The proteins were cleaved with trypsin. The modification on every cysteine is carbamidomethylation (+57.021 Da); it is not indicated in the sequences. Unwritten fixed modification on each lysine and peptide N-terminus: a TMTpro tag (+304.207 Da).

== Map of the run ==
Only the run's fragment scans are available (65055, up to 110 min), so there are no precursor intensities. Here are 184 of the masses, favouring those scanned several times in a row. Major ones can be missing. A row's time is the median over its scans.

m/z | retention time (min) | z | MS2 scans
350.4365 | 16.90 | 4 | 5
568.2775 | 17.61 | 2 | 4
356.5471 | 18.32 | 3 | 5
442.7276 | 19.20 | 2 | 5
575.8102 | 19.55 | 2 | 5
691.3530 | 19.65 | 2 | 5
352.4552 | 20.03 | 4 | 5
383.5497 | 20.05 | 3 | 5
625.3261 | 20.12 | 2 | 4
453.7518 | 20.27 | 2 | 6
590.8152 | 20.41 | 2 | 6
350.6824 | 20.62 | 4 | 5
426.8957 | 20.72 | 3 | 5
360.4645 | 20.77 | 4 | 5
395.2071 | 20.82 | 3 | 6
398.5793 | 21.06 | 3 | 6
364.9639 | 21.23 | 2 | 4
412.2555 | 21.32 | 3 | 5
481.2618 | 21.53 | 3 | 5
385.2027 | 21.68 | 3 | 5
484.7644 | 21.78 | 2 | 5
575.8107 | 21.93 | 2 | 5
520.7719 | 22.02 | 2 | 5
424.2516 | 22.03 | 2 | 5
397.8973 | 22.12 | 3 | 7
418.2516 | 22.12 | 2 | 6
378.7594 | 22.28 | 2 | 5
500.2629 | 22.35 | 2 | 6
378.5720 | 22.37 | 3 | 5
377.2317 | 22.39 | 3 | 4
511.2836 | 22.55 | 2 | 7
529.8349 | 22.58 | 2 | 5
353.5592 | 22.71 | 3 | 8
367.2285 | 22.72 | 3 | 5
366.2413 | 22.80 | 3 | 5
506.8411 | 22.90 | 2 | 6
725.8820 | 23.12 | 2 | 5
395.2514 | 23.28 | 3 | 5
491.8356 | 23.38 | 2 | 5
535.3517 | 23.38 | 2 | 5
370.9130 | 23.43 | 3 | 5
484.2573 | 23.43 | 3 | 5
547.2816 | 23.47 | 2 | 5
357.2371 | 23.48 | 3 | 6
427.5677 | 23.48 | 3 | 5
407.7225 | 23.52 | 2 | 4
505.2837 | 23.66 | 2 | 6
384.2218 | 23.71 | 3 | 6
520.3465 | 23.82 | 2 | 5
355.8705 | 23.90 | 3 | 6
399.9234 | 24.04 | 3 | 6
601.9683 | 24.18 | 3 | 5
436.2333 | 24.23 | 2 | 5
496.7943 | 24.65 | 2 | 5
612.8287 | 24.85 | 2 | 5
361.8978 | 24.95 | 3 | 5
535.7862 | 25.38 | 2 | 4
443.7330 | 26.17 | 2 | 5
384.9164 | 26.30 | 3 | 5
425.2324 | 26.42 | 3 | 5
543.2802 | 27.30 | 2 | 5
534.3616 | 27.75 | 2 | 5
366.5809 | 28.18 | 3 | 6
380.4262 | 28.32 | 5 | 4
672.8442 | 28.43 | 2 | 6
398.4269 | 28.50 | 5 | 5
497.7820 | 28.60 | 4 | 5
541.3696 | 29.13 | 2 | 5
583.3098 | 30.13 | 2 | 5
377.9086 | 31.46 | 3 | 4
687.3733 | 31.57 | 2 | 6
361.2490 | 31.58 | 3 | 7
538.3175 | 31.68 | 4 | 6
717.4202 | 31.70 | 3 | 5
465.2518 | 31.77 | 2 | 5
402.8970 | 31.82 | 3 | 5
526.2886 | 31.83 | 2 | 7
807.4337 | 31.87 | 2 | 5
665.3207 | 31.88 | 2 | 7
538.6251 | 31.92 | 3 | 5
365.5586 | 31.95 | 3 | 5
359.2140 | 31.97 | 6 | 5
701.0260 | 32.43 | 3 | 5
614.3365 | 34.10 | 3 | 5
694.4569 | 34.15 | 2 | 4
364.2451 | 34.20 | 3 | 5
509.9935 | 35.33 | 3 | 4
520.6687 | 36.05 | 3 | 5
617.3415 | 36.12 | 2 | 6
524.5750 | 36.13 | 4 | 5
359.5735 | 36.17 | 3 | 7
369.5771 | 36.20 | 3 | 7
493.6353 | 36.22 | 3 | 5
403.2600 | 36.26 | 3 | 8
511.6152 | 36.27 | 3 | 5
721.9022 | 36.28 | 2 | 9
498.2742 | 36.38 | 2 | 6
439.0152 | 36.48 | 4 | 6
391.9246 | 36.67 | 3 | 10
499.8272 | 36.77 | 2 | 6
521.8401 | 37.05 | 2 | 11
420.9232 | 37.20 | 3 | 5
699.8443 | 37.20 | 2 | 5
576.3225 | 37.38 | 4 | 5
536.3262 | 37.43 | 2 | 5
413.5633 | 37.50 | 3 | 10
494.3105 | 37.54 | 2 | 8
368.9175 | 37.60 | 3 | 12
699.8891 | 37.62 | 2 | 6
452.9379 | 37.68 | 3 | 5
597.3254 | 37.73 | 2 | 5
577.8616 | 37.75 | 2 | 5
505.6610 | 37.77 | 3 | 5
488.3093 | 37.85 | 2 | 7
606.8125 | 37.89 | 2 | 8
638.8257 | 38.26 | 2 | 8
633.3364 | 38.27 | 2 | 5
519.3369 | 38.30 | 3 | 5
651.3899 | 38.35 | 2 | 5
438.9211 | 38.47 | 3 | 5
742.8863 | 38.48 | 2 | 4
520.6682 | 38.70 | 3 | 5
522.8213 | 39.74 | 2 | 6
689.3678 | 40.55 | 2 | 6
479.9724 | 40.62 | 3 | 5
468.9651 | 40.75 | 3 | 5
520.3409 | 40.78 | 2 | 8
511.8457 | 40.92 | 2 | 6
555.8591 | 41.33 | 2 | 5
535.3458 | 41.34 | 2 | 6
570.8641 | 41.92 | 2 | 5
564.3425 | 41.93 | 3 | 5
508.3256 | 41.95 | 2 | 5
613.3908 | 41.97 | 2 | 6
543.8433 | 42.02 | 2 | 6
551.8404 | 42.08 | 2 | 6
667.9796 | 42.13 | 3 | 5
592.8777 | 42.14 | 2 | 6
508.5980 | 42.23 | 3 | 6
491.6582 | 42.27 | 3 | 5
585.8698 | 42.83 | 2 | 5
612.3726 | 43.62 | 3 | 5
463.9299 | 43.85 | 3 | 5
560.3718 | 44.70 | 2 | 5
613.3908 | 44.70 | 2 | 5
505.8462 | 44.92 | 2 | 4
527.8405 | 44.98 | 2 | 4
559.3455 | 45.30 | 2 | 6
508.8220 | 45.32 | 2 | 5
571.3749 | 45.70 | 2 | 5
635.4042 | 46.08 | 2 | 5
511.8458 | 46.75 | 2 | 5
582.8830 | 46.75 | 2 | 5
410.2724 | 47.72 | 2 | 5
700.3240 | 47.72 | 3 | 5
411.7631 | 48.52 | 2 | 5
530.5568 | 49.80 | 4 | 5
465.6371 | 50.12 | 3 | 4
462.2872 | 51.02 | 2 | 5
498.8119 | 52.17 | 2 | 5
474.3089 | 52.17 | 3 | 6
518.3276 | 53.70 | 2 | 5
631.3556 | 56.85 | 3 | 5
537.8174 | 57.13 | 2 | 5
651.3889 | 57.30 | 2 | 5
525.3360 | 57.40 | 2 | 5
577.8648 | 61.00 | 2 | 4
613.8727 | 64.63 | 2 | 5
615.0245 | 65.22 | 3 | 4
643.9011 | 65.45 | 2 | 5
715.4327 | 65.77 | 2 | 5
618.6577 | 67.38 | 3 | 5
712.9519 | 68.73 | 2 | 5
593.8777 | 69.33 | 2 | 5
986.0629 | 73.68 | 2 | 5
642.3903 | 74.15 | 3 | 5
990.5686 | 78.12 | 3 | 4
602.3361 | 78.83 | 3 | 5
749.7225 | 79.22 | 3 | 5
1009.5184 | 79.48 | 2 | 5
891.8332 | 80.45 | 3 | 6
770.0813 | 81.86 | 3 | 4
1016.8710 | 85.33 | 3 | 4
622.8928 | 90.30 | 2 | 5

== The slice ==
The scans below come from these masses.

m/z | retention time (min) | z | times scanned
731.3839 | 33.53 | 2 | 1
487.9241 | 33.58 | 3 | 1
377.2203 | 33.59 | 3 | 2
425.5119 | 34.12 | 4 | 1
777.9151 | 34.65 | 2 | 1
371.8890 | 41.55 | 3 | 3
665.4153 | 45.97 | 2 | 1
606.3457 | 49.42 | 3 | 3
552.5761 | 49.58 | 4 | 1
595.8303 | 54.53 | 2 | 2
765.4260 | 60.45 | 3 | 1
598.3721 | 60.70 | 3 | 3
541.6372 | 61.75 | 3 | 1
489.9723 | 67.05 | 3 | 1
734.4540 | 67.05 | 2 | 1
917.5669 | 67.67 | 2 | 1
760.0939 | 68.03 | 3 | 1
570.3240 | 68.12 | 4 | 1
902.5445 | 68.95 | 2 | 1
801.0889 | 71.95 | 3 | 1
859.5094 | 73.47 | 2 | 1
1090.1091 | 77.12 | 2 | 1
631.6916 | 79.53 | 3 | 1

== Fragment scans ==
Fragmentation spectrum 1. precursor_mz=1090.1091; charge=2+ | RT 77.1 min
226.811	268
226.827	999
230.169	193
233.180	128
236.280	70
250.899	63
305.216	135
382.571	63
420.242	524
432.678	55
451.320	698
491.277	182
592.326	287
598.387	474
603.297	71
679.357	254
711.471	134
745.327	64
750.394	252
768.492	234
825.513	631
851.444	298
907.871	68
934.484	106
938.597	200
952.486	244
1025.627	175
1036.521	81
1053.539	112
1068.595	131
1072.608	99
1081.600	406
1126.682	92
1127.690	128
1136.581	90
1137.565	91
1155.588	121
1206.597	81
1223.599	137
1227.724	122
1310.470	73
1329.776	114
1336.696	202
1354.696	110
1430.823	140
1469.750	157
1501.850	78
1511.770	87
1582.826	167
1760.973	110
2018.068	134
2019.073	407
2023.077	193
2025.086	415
Interpreted peaks: {"451.32": "y1 +K", "598.39": "y2 +F", "711.47": "y3 +L", "768.49": "y4 +G", "825.51": "y5 +G", "938.60": "y6 +L", "1025.63": "y7 +S", "1126.68": "y8 +T", "1227.72": "y9 +T", "420.24": "b1 +D", "491.28": "b2 +A", "592.33": "b3 +T", "679.36": "b4 +S", "750.39": "b5 +A", "851.44": "b6 +T", "952.49": "b7 +T", "1053.54": "b8 +T", "1354.70": "b11 +TSL", "934.48": "b7-H2O", "1136.58": "b9-H2O", "1223.60": "b10-H2O", "1336.70": "b11-H2O", "1081.60": "prec-NH3++", "305.22": "tag ion", "1127.69": "y8 isotope"}
Match: DATSATTTTSLGGLFK (very high)

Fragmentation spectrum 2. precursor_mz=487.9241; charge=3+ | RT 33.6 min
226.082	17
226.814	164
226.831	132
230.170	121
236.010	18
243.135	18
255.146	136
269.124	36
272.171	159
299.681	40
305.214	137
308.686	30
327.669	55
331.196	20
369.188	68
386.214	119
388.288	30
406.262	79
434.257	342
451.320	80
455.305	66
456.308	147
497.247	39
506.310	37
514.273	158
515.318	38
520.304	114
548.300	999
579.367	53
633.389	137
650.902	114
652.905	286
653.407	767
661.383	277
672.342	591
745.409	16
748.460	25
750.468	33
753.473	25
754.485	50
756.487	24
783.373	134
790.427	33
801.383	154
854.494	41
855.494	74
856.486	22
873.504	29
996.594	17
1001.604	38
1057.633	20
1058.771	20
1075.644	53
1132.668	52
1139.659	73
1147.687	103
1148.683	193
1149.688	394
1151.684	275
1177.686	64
Interpreted peaks: {"272.17": "y2 +PR", "386.21": "y3 +N", "514.27": "y4 +Q", "672.34": "y6 +GT", "801.38": "y7 +E", "434.26": "b1 +E", "548.30": "b2 +N", "661.38": "b3 +L", "790.43": "b4 +E", "255.15": "y2-NH3", "369.19": "y3-NH3", "497.25": "y4-NH3", "327.67": "y6-H2O++", "783.37": "y7-H2O", "406.26": "a1", "520.30": "a2", "633.39": "a3", "243.14": "internal LE", "305.21": "tag ion"}
Match: ENLEGTQNPR (very high)

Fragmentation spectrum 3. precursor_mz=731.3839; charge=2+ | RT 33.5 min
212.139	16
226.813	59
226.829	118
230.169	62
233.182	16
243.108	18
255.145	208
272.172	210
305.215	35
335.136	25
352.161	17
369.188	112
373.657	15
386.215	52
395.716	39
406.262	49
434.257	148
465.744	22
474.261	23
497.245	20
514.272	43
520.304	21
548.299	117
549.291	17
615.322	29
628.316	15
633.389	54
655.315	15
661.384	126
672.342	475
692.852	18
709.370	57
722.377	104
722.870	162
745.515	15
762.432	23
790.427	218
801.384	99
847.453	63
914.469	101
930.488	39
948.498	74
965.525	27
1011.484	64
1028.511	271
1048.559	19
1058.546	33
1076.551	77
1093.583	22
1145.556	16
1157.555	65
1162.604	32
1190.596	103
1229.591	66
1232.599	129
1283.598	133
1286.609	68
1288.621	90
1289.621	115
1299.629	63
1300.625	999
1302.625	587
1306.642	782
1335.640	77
The same neutral mass as scan 2, at another charge and at about the same time. Shared peaks include that scan's b2, b3, b4, y2, y3, y4, y6 and y7.
Interpreted peaks: {"272.17": "y2 +PR", "386.22": "y3 +N", "514.27": "y4 +Q", "615.32": "y5 +T", "672.34": "y6 +G", "801.38": "y7 +E", "914.47": "y8 +L", "1028.51": "y9 +N", "434.26": "b1 +E", "548.30": "b2 +N", "661.38": "b3 +L", "790.43": "b4 +E", "847.45": "b5 +G", "948.50": "b6 +T", "1076.55": "b7 +Q", "1190.60": "b8 +N", "255.15": "y2-NH3", "369.19": "y3-NH3", "497.25": "y4-NH3", "655.32": "y6-NH3", "1011.48": "y9-NH3", "930.49": "b6-H2O", "1058.55": "b7-H2O", "406.26": "a1", "520.30": "a2", "633.39": "a3", "762.43": "a4", "1048.56": "a7", "1162.60": "a8", "722.38": "prec-H2O++", "722.87": "prec-NH3++", "243.11": "internal QN", "305.22": "tag ion"}
Match: ENLEGTQNPR (very high)

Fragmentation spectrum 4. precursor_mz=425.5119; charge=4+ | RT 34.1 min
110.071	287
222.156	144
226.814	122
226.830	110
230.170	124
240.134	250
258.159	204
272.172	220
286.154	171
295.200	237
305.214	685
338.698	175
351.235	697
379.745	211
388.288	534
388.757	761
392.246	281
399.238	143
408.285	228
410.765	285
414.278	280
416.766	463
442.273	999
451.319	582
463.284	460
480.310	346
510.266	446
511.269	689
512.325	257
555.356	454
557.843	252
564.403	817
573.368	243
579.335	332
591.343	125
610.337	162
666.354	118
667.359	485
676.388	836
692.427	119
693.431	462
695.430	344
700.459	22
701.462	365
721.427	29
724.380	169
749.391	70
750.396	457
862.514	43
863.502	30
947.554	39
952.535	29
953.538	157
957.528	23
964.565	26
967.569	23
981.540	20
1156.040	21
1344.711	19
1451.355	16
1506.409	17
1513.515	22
Interpreted peaks: {"272.17": "y2 +PR", "579.34": "y5 +GLH", "676.39": "y6 +P", "338.70": "y6++", "392.25": "b1 +S", "463.28": "b2 +A", "591.34": "b3 +Q", "512.33": "b4++ +K", "110.07": "H immonium", "305.21": "tag ion"}
Match: SAQKPGLHPR (very high)

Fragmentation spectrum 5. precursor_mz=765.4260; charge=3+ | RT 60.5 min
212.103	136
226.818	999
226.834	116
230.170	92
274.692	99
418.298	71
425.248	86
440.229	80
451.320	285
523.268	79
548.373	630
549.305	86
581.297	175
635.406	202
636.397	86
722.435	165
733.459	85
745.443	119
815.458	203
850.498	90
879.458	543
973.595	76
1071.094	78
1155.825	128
Interpreted peaks: {"451.32": "y1 +K", "548.37": "y2 +P", "274.69": "y2++", "635.41": "y3 +S", "722.44": "y4 +S", "850.50": "y5 +Q", "418.30": "b1 +L", "879.46": "b5", "815.46": "b5-CH4SO", "212.10": "internal NP"}
Match: LM(ox)EANPNAGIIQSSPK (high)

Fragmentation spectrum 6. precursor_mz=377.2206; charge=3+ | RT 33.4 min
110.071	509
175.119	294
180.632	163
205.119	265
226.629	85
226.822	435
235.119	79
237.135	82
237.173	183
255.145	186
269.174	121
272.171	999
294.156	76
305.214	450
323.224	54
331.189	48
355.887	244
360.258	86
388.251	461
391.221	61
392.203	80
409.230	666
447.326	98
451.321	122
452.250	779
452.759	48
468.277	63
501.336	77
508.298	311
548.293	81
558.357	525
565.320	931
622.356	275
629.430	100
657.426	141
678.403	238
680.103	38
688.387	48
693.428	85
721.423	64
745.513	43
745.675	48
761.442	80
Interpreted peaks: {"175.12": "y1 +R", "272.17": "y2 +P", "409.23": "y3 +H", "205.12": "y3++", "508.30": "y4 +V", "565.32": "y5 +G", "678.40": "y6 +I", "452.25": "b1 +M(ox)", "622.36": "b3 +IG", "721.42": "b4 +V", "255.15": "y2-NH3", "391.22": "y3-H2O", "392.20": "y3-NH3", "548.29": "y5-NH3", "331.19": "y6-NH3++", "501.34": "b2-CH4SO", "558.36": "b3-CH4SO", "657.43": "b4-CH4SO", "693.43": "a4", "355.89": "prec-CH4SO+++", "235.12": "internal HP", "237.14": "internal VH", "294.16": "internal GVH", "110.07": "H immonium", "305.21": "tag ion"}
Match: M(ox)IGVHPR (very high)

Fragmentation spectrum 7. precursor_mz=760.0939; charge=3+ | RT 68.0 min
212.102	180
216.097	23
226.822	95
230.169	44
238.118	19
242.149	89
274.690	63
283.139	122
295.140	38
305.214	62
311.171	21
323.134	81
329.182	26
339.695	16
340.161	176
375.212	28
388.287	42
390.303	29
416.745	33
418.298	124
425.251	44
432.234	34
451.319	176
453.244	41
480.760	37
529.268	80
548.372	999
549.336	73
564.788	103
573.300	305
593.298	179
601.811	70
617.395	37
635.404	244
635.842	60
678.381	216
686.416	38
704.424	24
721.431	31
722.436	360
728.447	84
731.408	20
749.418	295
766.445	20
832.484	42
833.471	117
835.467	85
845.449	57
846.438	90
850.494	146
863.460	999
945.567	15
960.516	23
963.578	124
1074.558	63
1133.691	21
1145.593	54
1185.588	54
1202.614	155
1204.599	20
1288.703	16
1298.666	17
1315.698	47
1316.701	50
Against scan 5, this peptide measures about 16.00 Da lighter. The peaks in common include scan 5's b1, y1, y2, y2++, y3, y4 and y5. Shifted by that mass: scan 5's b5 to 863.46.
Interpreted peaks: {"451.32": "y1 +K", "548.37": "y2 +P", "274.69": "y2++", "635.40": "y3 +S", "722.44": "y4 +S", "850.49": "y5 +Q", "963.58": "y6 +I", "1133.69": "y8 +GI", "418.30": "b1 +L", "549.34": "b2 +M", "678.38": "b3 +E", "749.42": "b4 +A", "863.46": "b5 +N", "960.52": "b6 +P", "1074.56": "b7 +N", "1145.59": "b8 +A", "1202.61": "b9 +G", "1315.70": "b10 +I", "617.40": "y3-H2O", "704.42": "y4-H2O", "832.48": "y5-H2O", "833.47": "y5-NH3", "416.75": "y5-H2O++", "945.57": "y6-H2O", "731.41": "b4-H2O", "845.45": "b5-H2O", "846.44": "b5-NH3", "1185.59": "b9-NH3", "1298.67": "b10-NH3", "390.30": "a1", "835.47": "a5", "212.10": "internal NP", "216.10": "internal QS", "242.15": "internal IQ", "283.14": "internal ANP", "311.17": "internal IQS-H2O", "329.18": "internal IQS", "340.16": "internal PNAG", "453.24": "internal PNAGI", "305.21": "tag ion", "1316.70": "b10 isotope"}
Match: LMEANPNAGIIQSSPK (very high)

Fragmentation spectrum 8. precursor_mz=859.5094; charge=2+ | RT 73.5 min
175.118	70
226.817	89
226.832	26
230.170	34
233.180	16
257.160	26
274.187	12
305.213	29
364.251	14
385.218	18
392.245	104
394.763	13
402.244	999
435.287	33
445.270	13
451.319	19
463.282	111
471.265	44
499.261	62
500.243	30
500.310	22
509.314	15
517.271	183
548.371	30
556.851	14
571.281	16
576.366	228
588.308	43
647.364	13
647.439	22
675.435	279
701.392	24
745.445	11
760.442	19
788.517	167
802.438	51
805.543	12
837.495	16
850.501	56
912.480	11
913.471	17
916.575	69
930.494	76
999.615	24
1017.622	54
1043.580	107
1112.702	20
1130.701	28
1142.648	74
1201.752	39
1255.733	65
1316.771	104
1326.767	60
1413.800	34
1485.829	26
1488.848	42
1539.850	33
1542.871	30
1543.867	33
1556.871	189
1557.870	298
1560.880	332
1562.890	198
Interpreted peaks: {"175.12": "y1 +R", "274.19": "y2 +V", "402.24": "y4 +GA", "517.27": "y5 +N(deam)", "588.31": "y6 +A", "701.39": "y7 +L", "802.44": "y8 +T", "930.49": "y9 +Q", "1043.58": "y10 +I", "1142.65": "y11 +V", "1255.73": "y12 +L", "1326.77": "y13 +A", "392.25": "b1 +S", "463.28": "b2 +A", "576.37": "b3 +L", "675.44": "b4 +V", "788.52": "b5 +I", "916.58": "b6 +Q", "1017.62": "b7 +T", "1130.70": "b8 +L", "1201.75": "b9 +A", "1316.77": "b10 +N(deam)", "257.16": "y2-NH3", "385.22": "y4-NH3", "500.24": "y5-NH3", "571.28": "y6-NH3", "912.48": "y9-H2O", "913.47": "y9-NH3", "445.27": "b2-H2O", "999.62": "b7-H2O", "1112.70": "b8-H2O", "364.25": "a1", "435.29": "a2", "548.37": "a3", "647.44": "a4", "850.50": "prec-H2O++", "305.21": "tag ion"}
Match: SALVIQTLAN(deam)GAVR (very high)

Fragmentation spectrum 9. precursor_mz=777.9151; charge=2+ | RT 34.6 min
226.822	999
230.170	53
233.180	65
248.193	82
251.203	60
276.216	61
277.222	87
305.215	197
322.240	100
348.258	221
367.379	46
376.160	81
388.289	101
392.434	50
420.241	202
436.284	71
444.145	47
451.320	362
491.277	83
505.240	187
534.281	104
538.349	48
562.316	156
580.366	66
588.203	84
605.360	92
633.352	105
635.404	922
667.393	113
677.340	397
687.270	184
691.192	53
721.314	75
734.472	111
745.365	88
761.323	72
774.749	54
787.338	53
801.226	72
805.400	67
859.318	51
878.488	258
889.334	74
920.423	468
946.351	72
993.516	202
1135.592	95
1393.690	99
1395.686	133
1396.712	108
Interpreted peaks: {"451.32": "y1 +K", "538.35": "y2 +S", "635.40": "y3 +P", "878.49": "y6 +GAD", "993.52": "y7 +N(deam)", "1135.59": "y9 +AA", "420.24": "b1 +D", "491.28": "b2 +A", "562.32": "b3 +A", "677.34": "b4 +N(deam)", "805.40": "b6 +GA", "920.42": "b7 +D", "305.22": "tag ion"}
Match: DAAN(deam)GADPSK (very high)

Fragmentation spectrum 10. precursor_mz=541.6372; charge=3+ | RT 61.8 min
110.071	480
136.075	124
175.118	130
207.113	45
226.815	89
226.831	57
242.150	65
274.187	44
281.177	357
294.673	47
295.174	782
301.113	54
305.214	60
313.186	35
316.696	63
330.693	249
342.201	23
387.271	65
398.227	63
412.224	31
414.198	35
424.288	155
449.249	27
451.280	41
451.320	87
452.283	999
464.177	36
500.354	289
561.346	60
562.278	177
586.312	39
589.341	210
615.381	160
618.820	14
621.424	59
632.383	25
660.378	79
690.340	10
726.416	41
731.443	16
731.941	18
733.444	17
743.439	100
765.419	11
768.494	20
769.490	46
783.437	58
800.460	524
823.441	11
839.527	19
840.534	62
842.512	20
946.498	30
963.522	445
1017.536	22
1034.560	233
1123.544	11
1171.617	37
Interpreted peaks: {"175.12": "y1 +R", "274.19": "y2 +V", "387.27": "y3 +I", "500.35": "y4 +L", "615.38": "y5 +D", "743.44": "y6 +Q", "800.46": "y7 +G", "963.52": "y8 +Y", "1034.56": "y9 +A", "1171.62": "y10 +H", "586.31": "y10++", "452.28": "b1 +F", "589.34": "b2 +H", "295.17": "b2++", "660.38": "b3 +A", "330.69": "b3++", "823.44": "b4 +Y", "412.22": "b4++", "1123.54": "b7 +GQD", "562.28": "b7++", "618.82": "b8++ +L", "726.42": "y6-NH3", "783.44": "y7-NH3", "946.50": "y8-NH3", "1017.54": "y9-NH3", "424.29": "a1", "561.35": "a2", "632.38": "a3", "301.11": "internal GQD", "342.20": "internal DLI", "414.20": "internal GQDL", "464.18": "internal YGQD", "110.07": "H immonium", "136.08": "Y immonium", "305.21": "tag ion"}
Match: FHAYGQDLIVR (very high)

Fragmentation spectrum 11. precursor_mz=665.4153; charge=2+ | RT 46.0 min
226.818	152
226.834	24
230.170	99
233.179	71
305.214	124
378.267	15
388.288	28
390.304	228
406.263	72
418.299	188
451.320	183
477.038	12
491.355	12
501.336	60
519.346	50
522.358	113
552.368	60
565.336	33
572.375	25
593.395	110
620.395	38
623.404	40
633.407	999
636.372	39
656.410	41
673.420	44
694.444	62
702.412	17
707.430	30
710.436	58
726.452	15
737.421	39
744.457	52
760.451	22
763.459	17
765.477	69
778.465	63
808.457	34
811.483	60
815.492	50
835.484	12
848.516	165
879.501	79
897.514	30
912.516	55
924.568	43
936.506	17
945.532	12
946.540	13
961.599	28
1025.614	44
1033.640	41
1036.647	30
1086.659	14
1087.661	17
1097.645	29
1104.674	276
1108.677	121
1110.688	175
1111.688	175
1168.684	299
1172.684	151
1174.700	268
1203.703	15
Interpreted peaks: {"451.32": "y1 +K", "552.37": "y2 +T", "623.40": "y3 +A", "710.44": "y4 +S", "811.48": "y5 +T", "924.57": "y6 +L", "406.26": "b1 +T", "519.35": "b2 +L", "620.40": "b3 +T", "707.43": "b4 +S", "778.47": "b5 +A", "501.34": "b2-H2O", "760.45": "b5-H2O", "378.27": "a1", "491.36": "a2", "656.41": "prec-H2O++", "305.21": "tag ion"}
Match: TLTSATK (very high)
Apparently also in the isolation window: IM(ox)ATAAK (2+), giving y2 522.36, b2 565.34, y3 593.40, b3 636.37, y4 694.44, b4 737.42, y5 765.48, b5 808.46, y6 912.52

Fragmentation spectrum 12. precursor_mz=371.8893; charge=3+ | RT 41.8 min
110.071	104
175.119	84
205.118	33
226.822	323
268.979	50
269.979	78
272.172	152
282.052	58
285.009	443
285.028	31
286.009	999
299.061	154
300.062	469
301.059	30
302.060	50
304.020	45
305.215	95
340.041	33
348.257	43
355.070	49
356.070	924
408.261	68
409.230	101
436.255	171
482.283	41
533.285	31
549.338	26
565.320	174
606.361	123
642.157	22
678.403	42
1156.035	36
Relative to scan 6, the neutral mass is about 15.99 Da lighter. Recurring here: scan 6's y1, y2, y3, y3++, y5 and y6. Moved by the same mass: scan 6's b1 to 436.26, b3 to 606.36.
Interpreted peaks: {"175.12": "y1 +R", "272.17": "y2 +P", "409.23": "y3 +H", "205.12": "y3++", "565.32": "y5 +GV", "678.40": "y6 +I", "436.26": "b1 +M", "549.34": "b2 +I", "606.36": "b3 +G", "408.26": "a1", "110.07": "H immonium", "305.22": "tag ion"}
Match: MIGVHPR (very high)

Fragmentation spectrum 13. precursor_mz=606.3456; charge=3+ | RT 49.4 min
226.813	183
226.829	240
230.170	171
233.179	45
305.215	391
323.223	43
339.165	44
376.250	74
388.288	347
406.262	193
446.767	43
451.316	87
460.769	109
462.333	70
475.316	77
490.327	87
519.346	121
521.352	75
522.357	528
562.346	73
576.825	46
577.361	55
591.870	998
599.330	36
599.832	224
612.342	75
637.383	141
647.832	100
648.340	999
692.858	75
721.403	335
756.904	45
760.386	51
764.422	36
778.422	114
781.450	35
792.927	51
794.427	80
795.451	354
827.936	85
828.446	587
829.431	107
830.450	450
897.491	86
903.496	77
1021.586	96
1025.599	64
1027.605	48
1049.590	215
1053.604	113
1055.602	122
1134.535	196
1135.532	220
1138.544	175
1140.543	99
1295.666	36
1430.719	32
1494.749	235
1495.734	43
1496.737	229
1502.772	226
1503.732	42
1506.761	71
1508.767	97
Interpreted peaks: {"451.32": "y1 +K", "522.36": "y2 +A", "637.38": "y3 +N(deam)", "897.49": "y5 +PY", "1053.60": "y6 +R", "721.40": "y10++", "376.25": "b1 +A", "475.32": "b2 +V", "562.35": "b3 +S", "764.42": "b5 +MA", "460.77": "b6++ +R", "1295.67": "b9 +PYN(deam)", "648.34": "b9++", "903.50": "b6-NH3", "305.22": "tag ion"}
Match: AVSMARPYN(deam)AK (very high)

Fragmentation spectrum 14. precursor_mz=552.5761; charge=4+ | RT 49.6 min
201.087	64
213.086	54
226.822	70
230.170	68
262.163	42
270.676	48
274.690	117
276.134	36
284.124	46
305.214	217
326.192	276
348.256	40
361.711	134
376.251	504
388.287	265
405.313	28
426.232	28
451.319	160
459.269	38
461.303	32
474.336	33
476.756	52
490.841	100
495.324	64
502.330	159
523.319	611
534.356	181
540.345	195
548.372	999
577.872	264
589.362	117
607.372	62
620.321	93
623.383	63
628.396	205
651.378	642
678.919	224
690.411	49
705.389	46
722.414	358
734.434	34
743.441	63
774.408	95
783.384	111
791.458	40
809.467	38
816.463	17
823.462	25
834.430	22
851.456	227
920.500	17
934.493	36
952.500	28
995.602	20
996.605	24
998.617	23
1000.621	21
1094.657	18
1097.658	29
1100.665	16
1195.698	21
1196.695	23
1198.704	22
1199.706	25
Interpreted peaks: {"451.32": "y1 +K", "548.37": "y2 +P", "274.69": "y2++", "490.84": "y3++ +K", "534.36": "y4++ +S", "577.87": "y5++ +S", "628.40": "y6++ +T", "678.92": "y7++ +T", "743.44": "y8++ +E", "376.25": "b1 +A", "523.32": "b2 +F", "651.38": "b3 +Q", "722.41": "b4 +A", "851.46": "b5 +E", "952.50": "b6 +T", "734.43": "y8-H2O++", "705.39": "b4-NH3", "834.43": "b5-NH3", "934.49": "b6-H2O", "348.26": "a1", "495.32": "a2", "623.38": "a3", "823.46": "a5", "201.09": "internal AE", "276.13": "internal FQ", "589.36": "internal SSK-H2O", "607.37": "internal SSK", "305.21": "tag ion"}
Match: AFQAETTSSKPK (very high)

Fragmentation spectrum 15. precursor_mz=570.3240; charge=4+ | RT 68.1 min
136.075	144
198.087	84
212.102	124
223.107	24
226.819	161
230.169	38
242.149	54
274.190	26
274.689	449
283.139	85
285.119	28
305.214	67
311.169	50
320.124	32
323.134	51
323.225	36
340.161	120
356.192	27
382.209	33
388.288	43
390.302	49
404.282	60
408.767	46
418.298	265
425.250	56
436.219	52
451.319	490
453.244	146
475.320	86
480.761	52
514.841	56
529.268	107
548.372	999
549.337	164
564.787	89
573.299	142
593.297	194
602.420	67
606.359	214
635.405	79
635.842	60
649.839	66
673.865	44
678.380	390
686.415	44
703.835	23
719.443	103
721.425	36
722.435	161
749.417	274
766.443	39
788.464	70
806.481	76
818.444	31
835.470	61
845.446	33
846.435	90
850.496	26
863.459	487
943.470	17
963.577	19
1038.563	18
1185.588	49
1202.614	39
Same neutral mass as scan 7, in a different charge state and at about the same time. Shared peaks include scan 7's b9, y1, y2, y2++, y3, y4, y5 and y6.
Interpreted peaks: {"451.32": "y1 +K", "548.37": "y2 +P", "274.69": "y2++", "635.41": "y3 +S", "722.44": "y4 +S", "850.50": "y5 +Q", "963.58": "y6 +I", "418.30": "b1 +L", "549.34": "b2 +M", "678.38": "b3 +E", "749.42": "b4 +A", "863.46": "b5 +N", "1202.61": "b9", "845.45": "b5-H2O", "846.44": "b5-NH3", "1185.59": "b9-NH3", "390.30": "a1", "721.43": "a4", "835.47": "a5", "212.10": "internal NP", "242.15": "internal IQ", "283.14": "internal ANP", "340.16": "internal PNAG", "356.19": "internal NAGI", "453.24": "internal PNAGI", "305.21": "tag ion"}
Match: LMEANPNAGIIQSSPK (very high)

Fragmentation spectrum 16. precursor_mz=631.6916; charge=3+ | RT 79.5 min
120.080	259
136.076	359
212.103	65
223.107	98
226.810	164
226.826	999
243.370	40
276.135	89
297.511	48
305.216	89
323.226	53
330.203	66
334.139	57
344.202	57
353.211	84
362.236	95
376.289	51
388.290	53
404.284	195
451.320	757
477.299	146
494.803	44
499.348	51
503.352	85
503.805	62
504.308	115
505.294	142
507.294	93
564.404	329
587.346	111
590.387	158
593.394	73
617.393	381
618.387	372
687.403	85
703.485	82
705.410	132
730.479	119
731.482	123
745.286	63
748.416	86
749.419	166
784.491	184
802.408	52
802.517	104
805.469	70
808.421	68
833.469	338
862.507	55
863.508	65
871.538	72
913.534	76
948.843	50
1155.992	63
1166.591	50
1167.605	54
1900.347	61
Interpreted peaks: {"451.32": "y1 +K", "564.40": "y2 +I", "784.49": "y4 +GY", "913.53": "y5 +E", "477.30": "b2 +TA", "590.39": "b3 +I", "705.41": "b4 +S(fo)", "833.47": "b5 +Q", "1166.59": "b8 +FEG", "687.40": "b4-H2O", "805.47": "a5", "334.14": "internal FEG", "120.08": "F immonium", "136.08": "Y immonium", "305.22": "tag ion", "1167.61": "b8 isotope"}
Match: TAIS(fo)QFEGYIK (low); alternatively T(fo)AISQFEGYIK (very low)

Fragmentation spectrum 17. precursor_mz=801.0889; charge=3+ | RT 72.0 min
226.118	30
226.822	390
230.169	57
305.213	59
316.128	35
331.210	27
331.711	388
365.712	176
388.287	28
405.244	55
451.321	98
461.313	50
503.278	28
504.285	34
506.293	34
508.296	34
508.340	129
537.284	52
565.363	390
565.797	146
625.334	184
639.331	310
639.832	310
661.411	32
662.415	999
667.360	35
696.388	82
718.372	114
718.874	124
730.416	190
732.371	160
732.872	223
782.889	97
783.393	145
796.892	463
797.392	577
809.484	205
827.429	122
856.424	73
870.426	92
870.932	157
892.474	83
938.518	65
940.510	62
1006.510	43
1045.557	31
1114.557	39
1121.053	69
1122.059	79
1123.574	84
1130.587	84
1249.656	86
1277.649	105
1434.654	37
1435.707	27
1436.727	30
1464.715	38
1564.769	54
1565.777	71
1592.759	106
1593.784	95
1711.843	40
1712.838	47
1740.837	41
Interpreted peaks: {"451.32": "y1 +K", "508.34": "y2 +G", "565.36": "y3 +G", "662.42": "y4 +P", "331.71": "y4++", "809.48": "y5 +F", "405.24": "y5++", "938.52": "y6 +E", "461.31": "b1 +R", "730.42": "b4 +GPD", "365.71": "b4++", "537.28": "b8++", "1130.59": "b9 +G", "565.80": "b9++", "1277.65": "b10 +F", "639.33": "b10++", "732.37": "b11++ +W", "796.89": "b12++ +E", "870.43": "b13++ +F", "1249.66": "a10", "316.13": "internal WE", "305.21": "tag ion", "639.83": "b10++ isotope", "732.87": "b11++ isotope", "797.39": "b12++ isotope", "870.93": "b13++ isotope"}
Match: RGPDQSGAGFWEFPGGK (very high)
Apparently also in the isolation window: VEYMLQSQINPQLAGHGGR (3+), giving y7 667.36, b3 696.39, b4 827.43, y9 892.47, b5 940.51, y10 1006.51

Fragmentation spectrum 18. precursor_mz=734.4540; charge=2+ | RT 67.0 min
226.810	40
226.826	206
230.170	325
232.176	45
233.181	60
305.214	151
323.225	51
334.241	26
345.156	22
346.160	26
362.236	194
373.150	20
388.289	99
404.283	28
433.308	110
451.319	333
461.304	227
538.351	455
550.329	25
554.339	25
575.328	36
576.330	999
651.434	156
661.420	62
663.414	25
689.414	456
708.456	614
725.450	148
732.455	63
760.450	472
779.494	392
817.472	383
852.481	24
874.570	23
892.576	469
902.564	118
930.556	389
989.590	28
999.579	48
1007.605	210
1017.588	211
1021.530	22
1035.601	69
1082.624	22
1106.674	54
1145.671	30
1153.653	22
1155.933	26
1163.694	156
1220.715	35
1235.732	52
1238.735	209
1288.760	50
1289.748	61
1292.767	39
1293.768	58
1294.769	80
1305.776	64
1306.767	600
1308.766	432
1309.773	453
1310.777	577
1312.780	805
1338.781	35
Interpreted peaks: {"451.32": "y1 +K", "538.35": "y2 +S", "651.43": "y3 +L", "708.46": "y4 +G", "779.49": "y5 +A", "892.58": "y6 +L", "1007.61": "y7 +D", "1106.67": "y8 +V", "362.24": "b1 +G", "461.30": "b2 +V", "576.33": "b3 +D", "689.41": "b4 +L", "760.45": "b5 +A", "817.47": "b6 +G", "930.56": "b7 +L", "1017.59": "b8 +S", "874.57": "y6-H2O", "989.59": "y7-H2O", "999.58": "b8-H2O", "334.24": "a1", "433.31": "a2", "661.42": "a4", "732.46": "a5", "902.56": "a7", "725.45": "prec-H2O++", "305.21": "tag ion"}
Match: GVDLAGLSK (very high)

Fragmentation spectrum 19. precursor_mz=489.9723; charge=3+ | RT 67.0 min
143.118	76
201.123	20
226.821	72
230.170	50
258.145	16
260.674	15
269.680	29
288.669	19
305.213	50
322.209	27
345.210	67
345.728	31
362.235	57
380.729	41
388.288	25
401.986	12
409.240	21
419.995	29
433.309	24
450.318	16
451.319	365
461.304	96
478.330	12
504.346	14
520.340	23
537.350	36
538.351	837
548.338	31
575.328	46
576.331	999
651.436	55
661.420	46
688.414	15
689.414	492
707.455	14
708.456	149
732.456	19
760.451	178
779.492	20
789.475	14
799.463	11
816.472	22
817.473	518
The same neutral mass as scan 18, at another charge and at about the same time. Recurring here: that scan's b4, b5, b6, y1, y2, y3, y4 and y5.
Interpreted peaks: {"451.32": "y1 +K", "538.35": "y2 +S", "269.68": "y2++", "651.44": "y3 +L", "708.46": "y4 +G", "779.49": "y5 +A", "362.24": "b1 +G", "461.30": "b2 +V", "576.33": "b3 +D", "689.41": "b4 +L", "760.45": "b5 +A", "817.47": "b6 +G", "520.34": "y2-H2O", "260.67": "y2-H2O++", "345.73": "y4-H2O++", "799.46": "b6-H2O", "433.31": "a2", "548.34": "a3", "661.42": "a4", "732.46": "a5", "789.48": "a6", "201.12": "internal LS", "258.15": "internal GLS", "305.21": "tag ion"}
Match: GVDLAGLSK (very high)

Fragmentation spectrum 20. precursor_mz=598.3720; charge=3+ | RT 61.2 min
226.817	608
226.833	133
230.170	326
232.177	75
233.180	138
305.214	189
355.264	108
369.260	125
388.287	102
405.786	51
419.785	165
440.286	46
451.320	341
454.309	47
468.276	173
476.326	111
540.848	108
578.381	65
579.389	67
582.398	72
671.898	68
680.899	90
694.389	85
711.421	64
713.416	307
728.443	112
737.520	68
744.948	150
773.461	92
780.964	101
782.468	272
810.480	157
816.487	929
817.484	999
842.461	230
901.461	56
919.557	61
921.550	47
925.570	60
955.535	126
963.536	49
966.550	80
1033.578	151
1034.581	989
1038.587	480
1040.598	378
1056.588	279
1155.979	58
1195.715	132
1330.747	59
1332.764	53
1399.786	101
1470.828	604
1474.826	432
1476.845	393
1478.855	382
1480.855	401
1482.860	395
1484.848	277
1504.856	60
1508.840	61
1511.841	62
Interpreted peaks: {"451.32": "y1 +K", "713.42": "y3 +DF", "842.46": "y4 +E", "955.54": "y5 +L", "1056.59": "y6 +T", "737.52": "b1 +K", "369.26": "b1++", "419.79": "b2++ +T", "476.33": "b3++ +L", "540.85": "b4++ +E", "1195.72": "b5 +D", "671.90": "b6++ +F", "1038.59": "y6-H2O", "305.21": "tag ion"}
Match: KTLEDFK (very high)

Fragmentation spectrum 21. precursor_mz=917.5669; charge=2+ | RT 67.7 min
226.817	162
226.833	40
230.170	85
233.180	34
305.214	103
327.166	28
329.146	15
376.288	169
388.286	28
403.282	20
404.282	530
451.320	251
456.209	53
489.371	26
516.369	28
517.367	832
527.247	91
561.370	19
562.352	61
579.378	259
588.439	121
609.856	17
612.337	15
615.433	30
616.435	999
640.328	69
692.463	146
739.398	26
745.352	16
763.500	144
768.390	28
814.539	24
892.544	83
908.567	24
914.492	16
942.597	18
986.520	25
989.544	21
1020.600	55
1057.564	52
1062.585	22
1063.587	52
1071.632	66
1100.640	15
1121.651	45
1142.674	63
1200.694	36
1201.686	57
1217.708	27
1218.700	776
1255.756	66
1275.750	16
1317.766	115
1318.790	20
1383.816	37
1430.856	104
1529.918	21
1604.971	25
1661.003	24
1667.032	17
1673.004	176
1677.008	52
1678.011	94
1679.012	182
Interpreted peaks: {"451.32": "y1 +K", "579.38": "y2 +Q", "692.46": "y3 +I", "763.50": "y4 +A", "892.54": "y5 +E", "1020.60": "y6 +Q", "1121.65": "y7 +T", "1218.70": "y8 +P", "609.86": "y8++", "1317.77": "y9 +V", "1430.86": "y10 +L", "404.28": "b1 +V", "517.37": "b2 +L", "616.44": "b3 +V", "814.54": "b5 +PT", "942.60": "b6 +Q", "1071.63": "b7 +E", "1142.67": "b8 +A", "1255.76": "b9 +I", "1383.82": "b10 +Q", "561.37": "y2-H2O", "562.35": "y2-NH3", "1200.69": "y8-H2O", "376.29": "a1", "489.37": "a2", "588.44": "a3", "908.57": "prec-H2O++", "327.17": "internal PTQ", "329.15": "internal QEA", "456.21": "internal PTQE", "527.25": "internal PTQEA", "640.33": "internal PTQEAI", "305.21": "tag ion"}
Match: VLVPTQEAIQK (very high)

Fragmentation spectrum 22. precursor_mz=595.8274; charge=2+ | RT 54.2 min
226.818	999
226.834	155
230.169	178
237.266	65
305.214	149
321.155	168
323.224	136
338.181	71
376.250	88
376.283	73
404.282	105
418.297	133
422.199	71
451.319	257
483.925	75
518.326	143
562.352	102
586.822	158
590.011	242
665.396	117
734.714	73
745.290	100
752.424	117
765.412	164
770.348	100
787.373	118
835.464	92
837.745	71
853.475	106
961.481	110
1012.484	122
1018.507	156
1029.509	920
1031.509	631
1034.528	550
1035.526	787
Interpreted peaks: {"338.18": "y2 +YR", "787.37": "y6", "404.28": "b1 +V", "518.33": "b2 +N", "665.40": "b3 +F", "752.42": "b4 +S", "853.48": "b5 +T", "321.16": "y2-NH3", "422.20": "y3-NH3", "770.35": "y6-NH3", "835.46": "b5-H2O", "376.28": "a1", "586.82": "prec-H2O++", "305.21": "tag ion"}
Match: VNFSTYR (very high)

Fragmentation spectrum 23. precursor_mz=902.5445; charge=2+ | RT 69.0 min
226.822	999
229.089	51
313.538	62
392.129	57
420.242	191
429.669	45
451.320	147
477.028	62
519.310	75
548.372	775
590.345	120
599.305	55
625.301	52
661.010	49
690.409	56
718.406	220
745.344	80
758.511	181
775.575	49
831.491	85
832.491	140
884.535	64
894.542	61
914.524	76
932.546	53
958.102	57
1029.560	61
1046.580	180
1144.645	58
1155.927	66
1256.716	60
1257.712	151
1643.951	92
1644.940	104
Interpreted peaks: {"451.32": "y1 +K", "548.37": "y2 +P", "758.51": "y4 +PL", "420.24": "b1 +D", "519.31": "b2 +V", "590.35": "b3 +A", "718.41": "b4 +Q", "831.49": "b5 +L", "932.55": "b6 +T", "1046.58": "b7 +N", "1256.72": "b9 +PL", "914.52": "b6-H2O", "1029.56": "b7-NH3", "690.41": "a4"}
Match: DVAQLTNPLPK (very high)

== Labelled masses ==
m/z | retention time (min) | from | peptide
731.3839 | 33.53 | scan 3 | ENLEGTQNPR
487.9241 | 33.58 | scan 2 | ENLEGTQNPR
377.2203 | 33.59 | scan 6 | M(ox)IGVHPR
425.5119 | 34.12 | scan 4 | SAQKPGLHPR
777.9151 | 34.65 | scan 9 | DAAN(deam)GADPSK
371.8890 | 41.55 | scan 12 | MIGVHPR
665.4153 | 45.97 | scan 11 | TLTSATK
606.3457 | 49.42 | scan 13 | AVSMARPYN(deam)AK
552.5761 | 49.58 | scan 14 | AFQAETTSSKPK
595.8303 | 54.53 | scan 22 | VNFSTYR
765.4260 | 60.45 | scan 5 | LM(ox)EANPNAGIIQSSPK
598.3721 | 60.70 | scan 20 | KTLEDFK
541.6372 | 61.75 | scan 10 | FHAYGQDLIVR
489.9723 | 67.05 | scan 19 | GVDLAGLSK
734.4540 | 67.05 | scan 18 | GVDLAGLSK
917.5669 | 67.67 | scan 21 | VLVPTQEAIQK
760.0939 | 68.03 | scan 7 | LMEANPNAGIIQSSPK
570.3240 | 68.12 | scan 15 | LMEANPNAGIIQSSPK
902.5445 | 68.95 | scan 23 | DVAQLTNPLPK
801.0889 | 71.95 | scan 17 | RGPDQSGAGFWEFPGGK
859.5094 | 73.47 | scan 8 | SALVIQTLAN(deam)GAVR
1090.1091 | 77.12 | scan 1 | DATSATTTTSLGGLFK
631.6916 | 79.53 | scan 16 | TAIS(fo)QFEGYIK (site uncertain)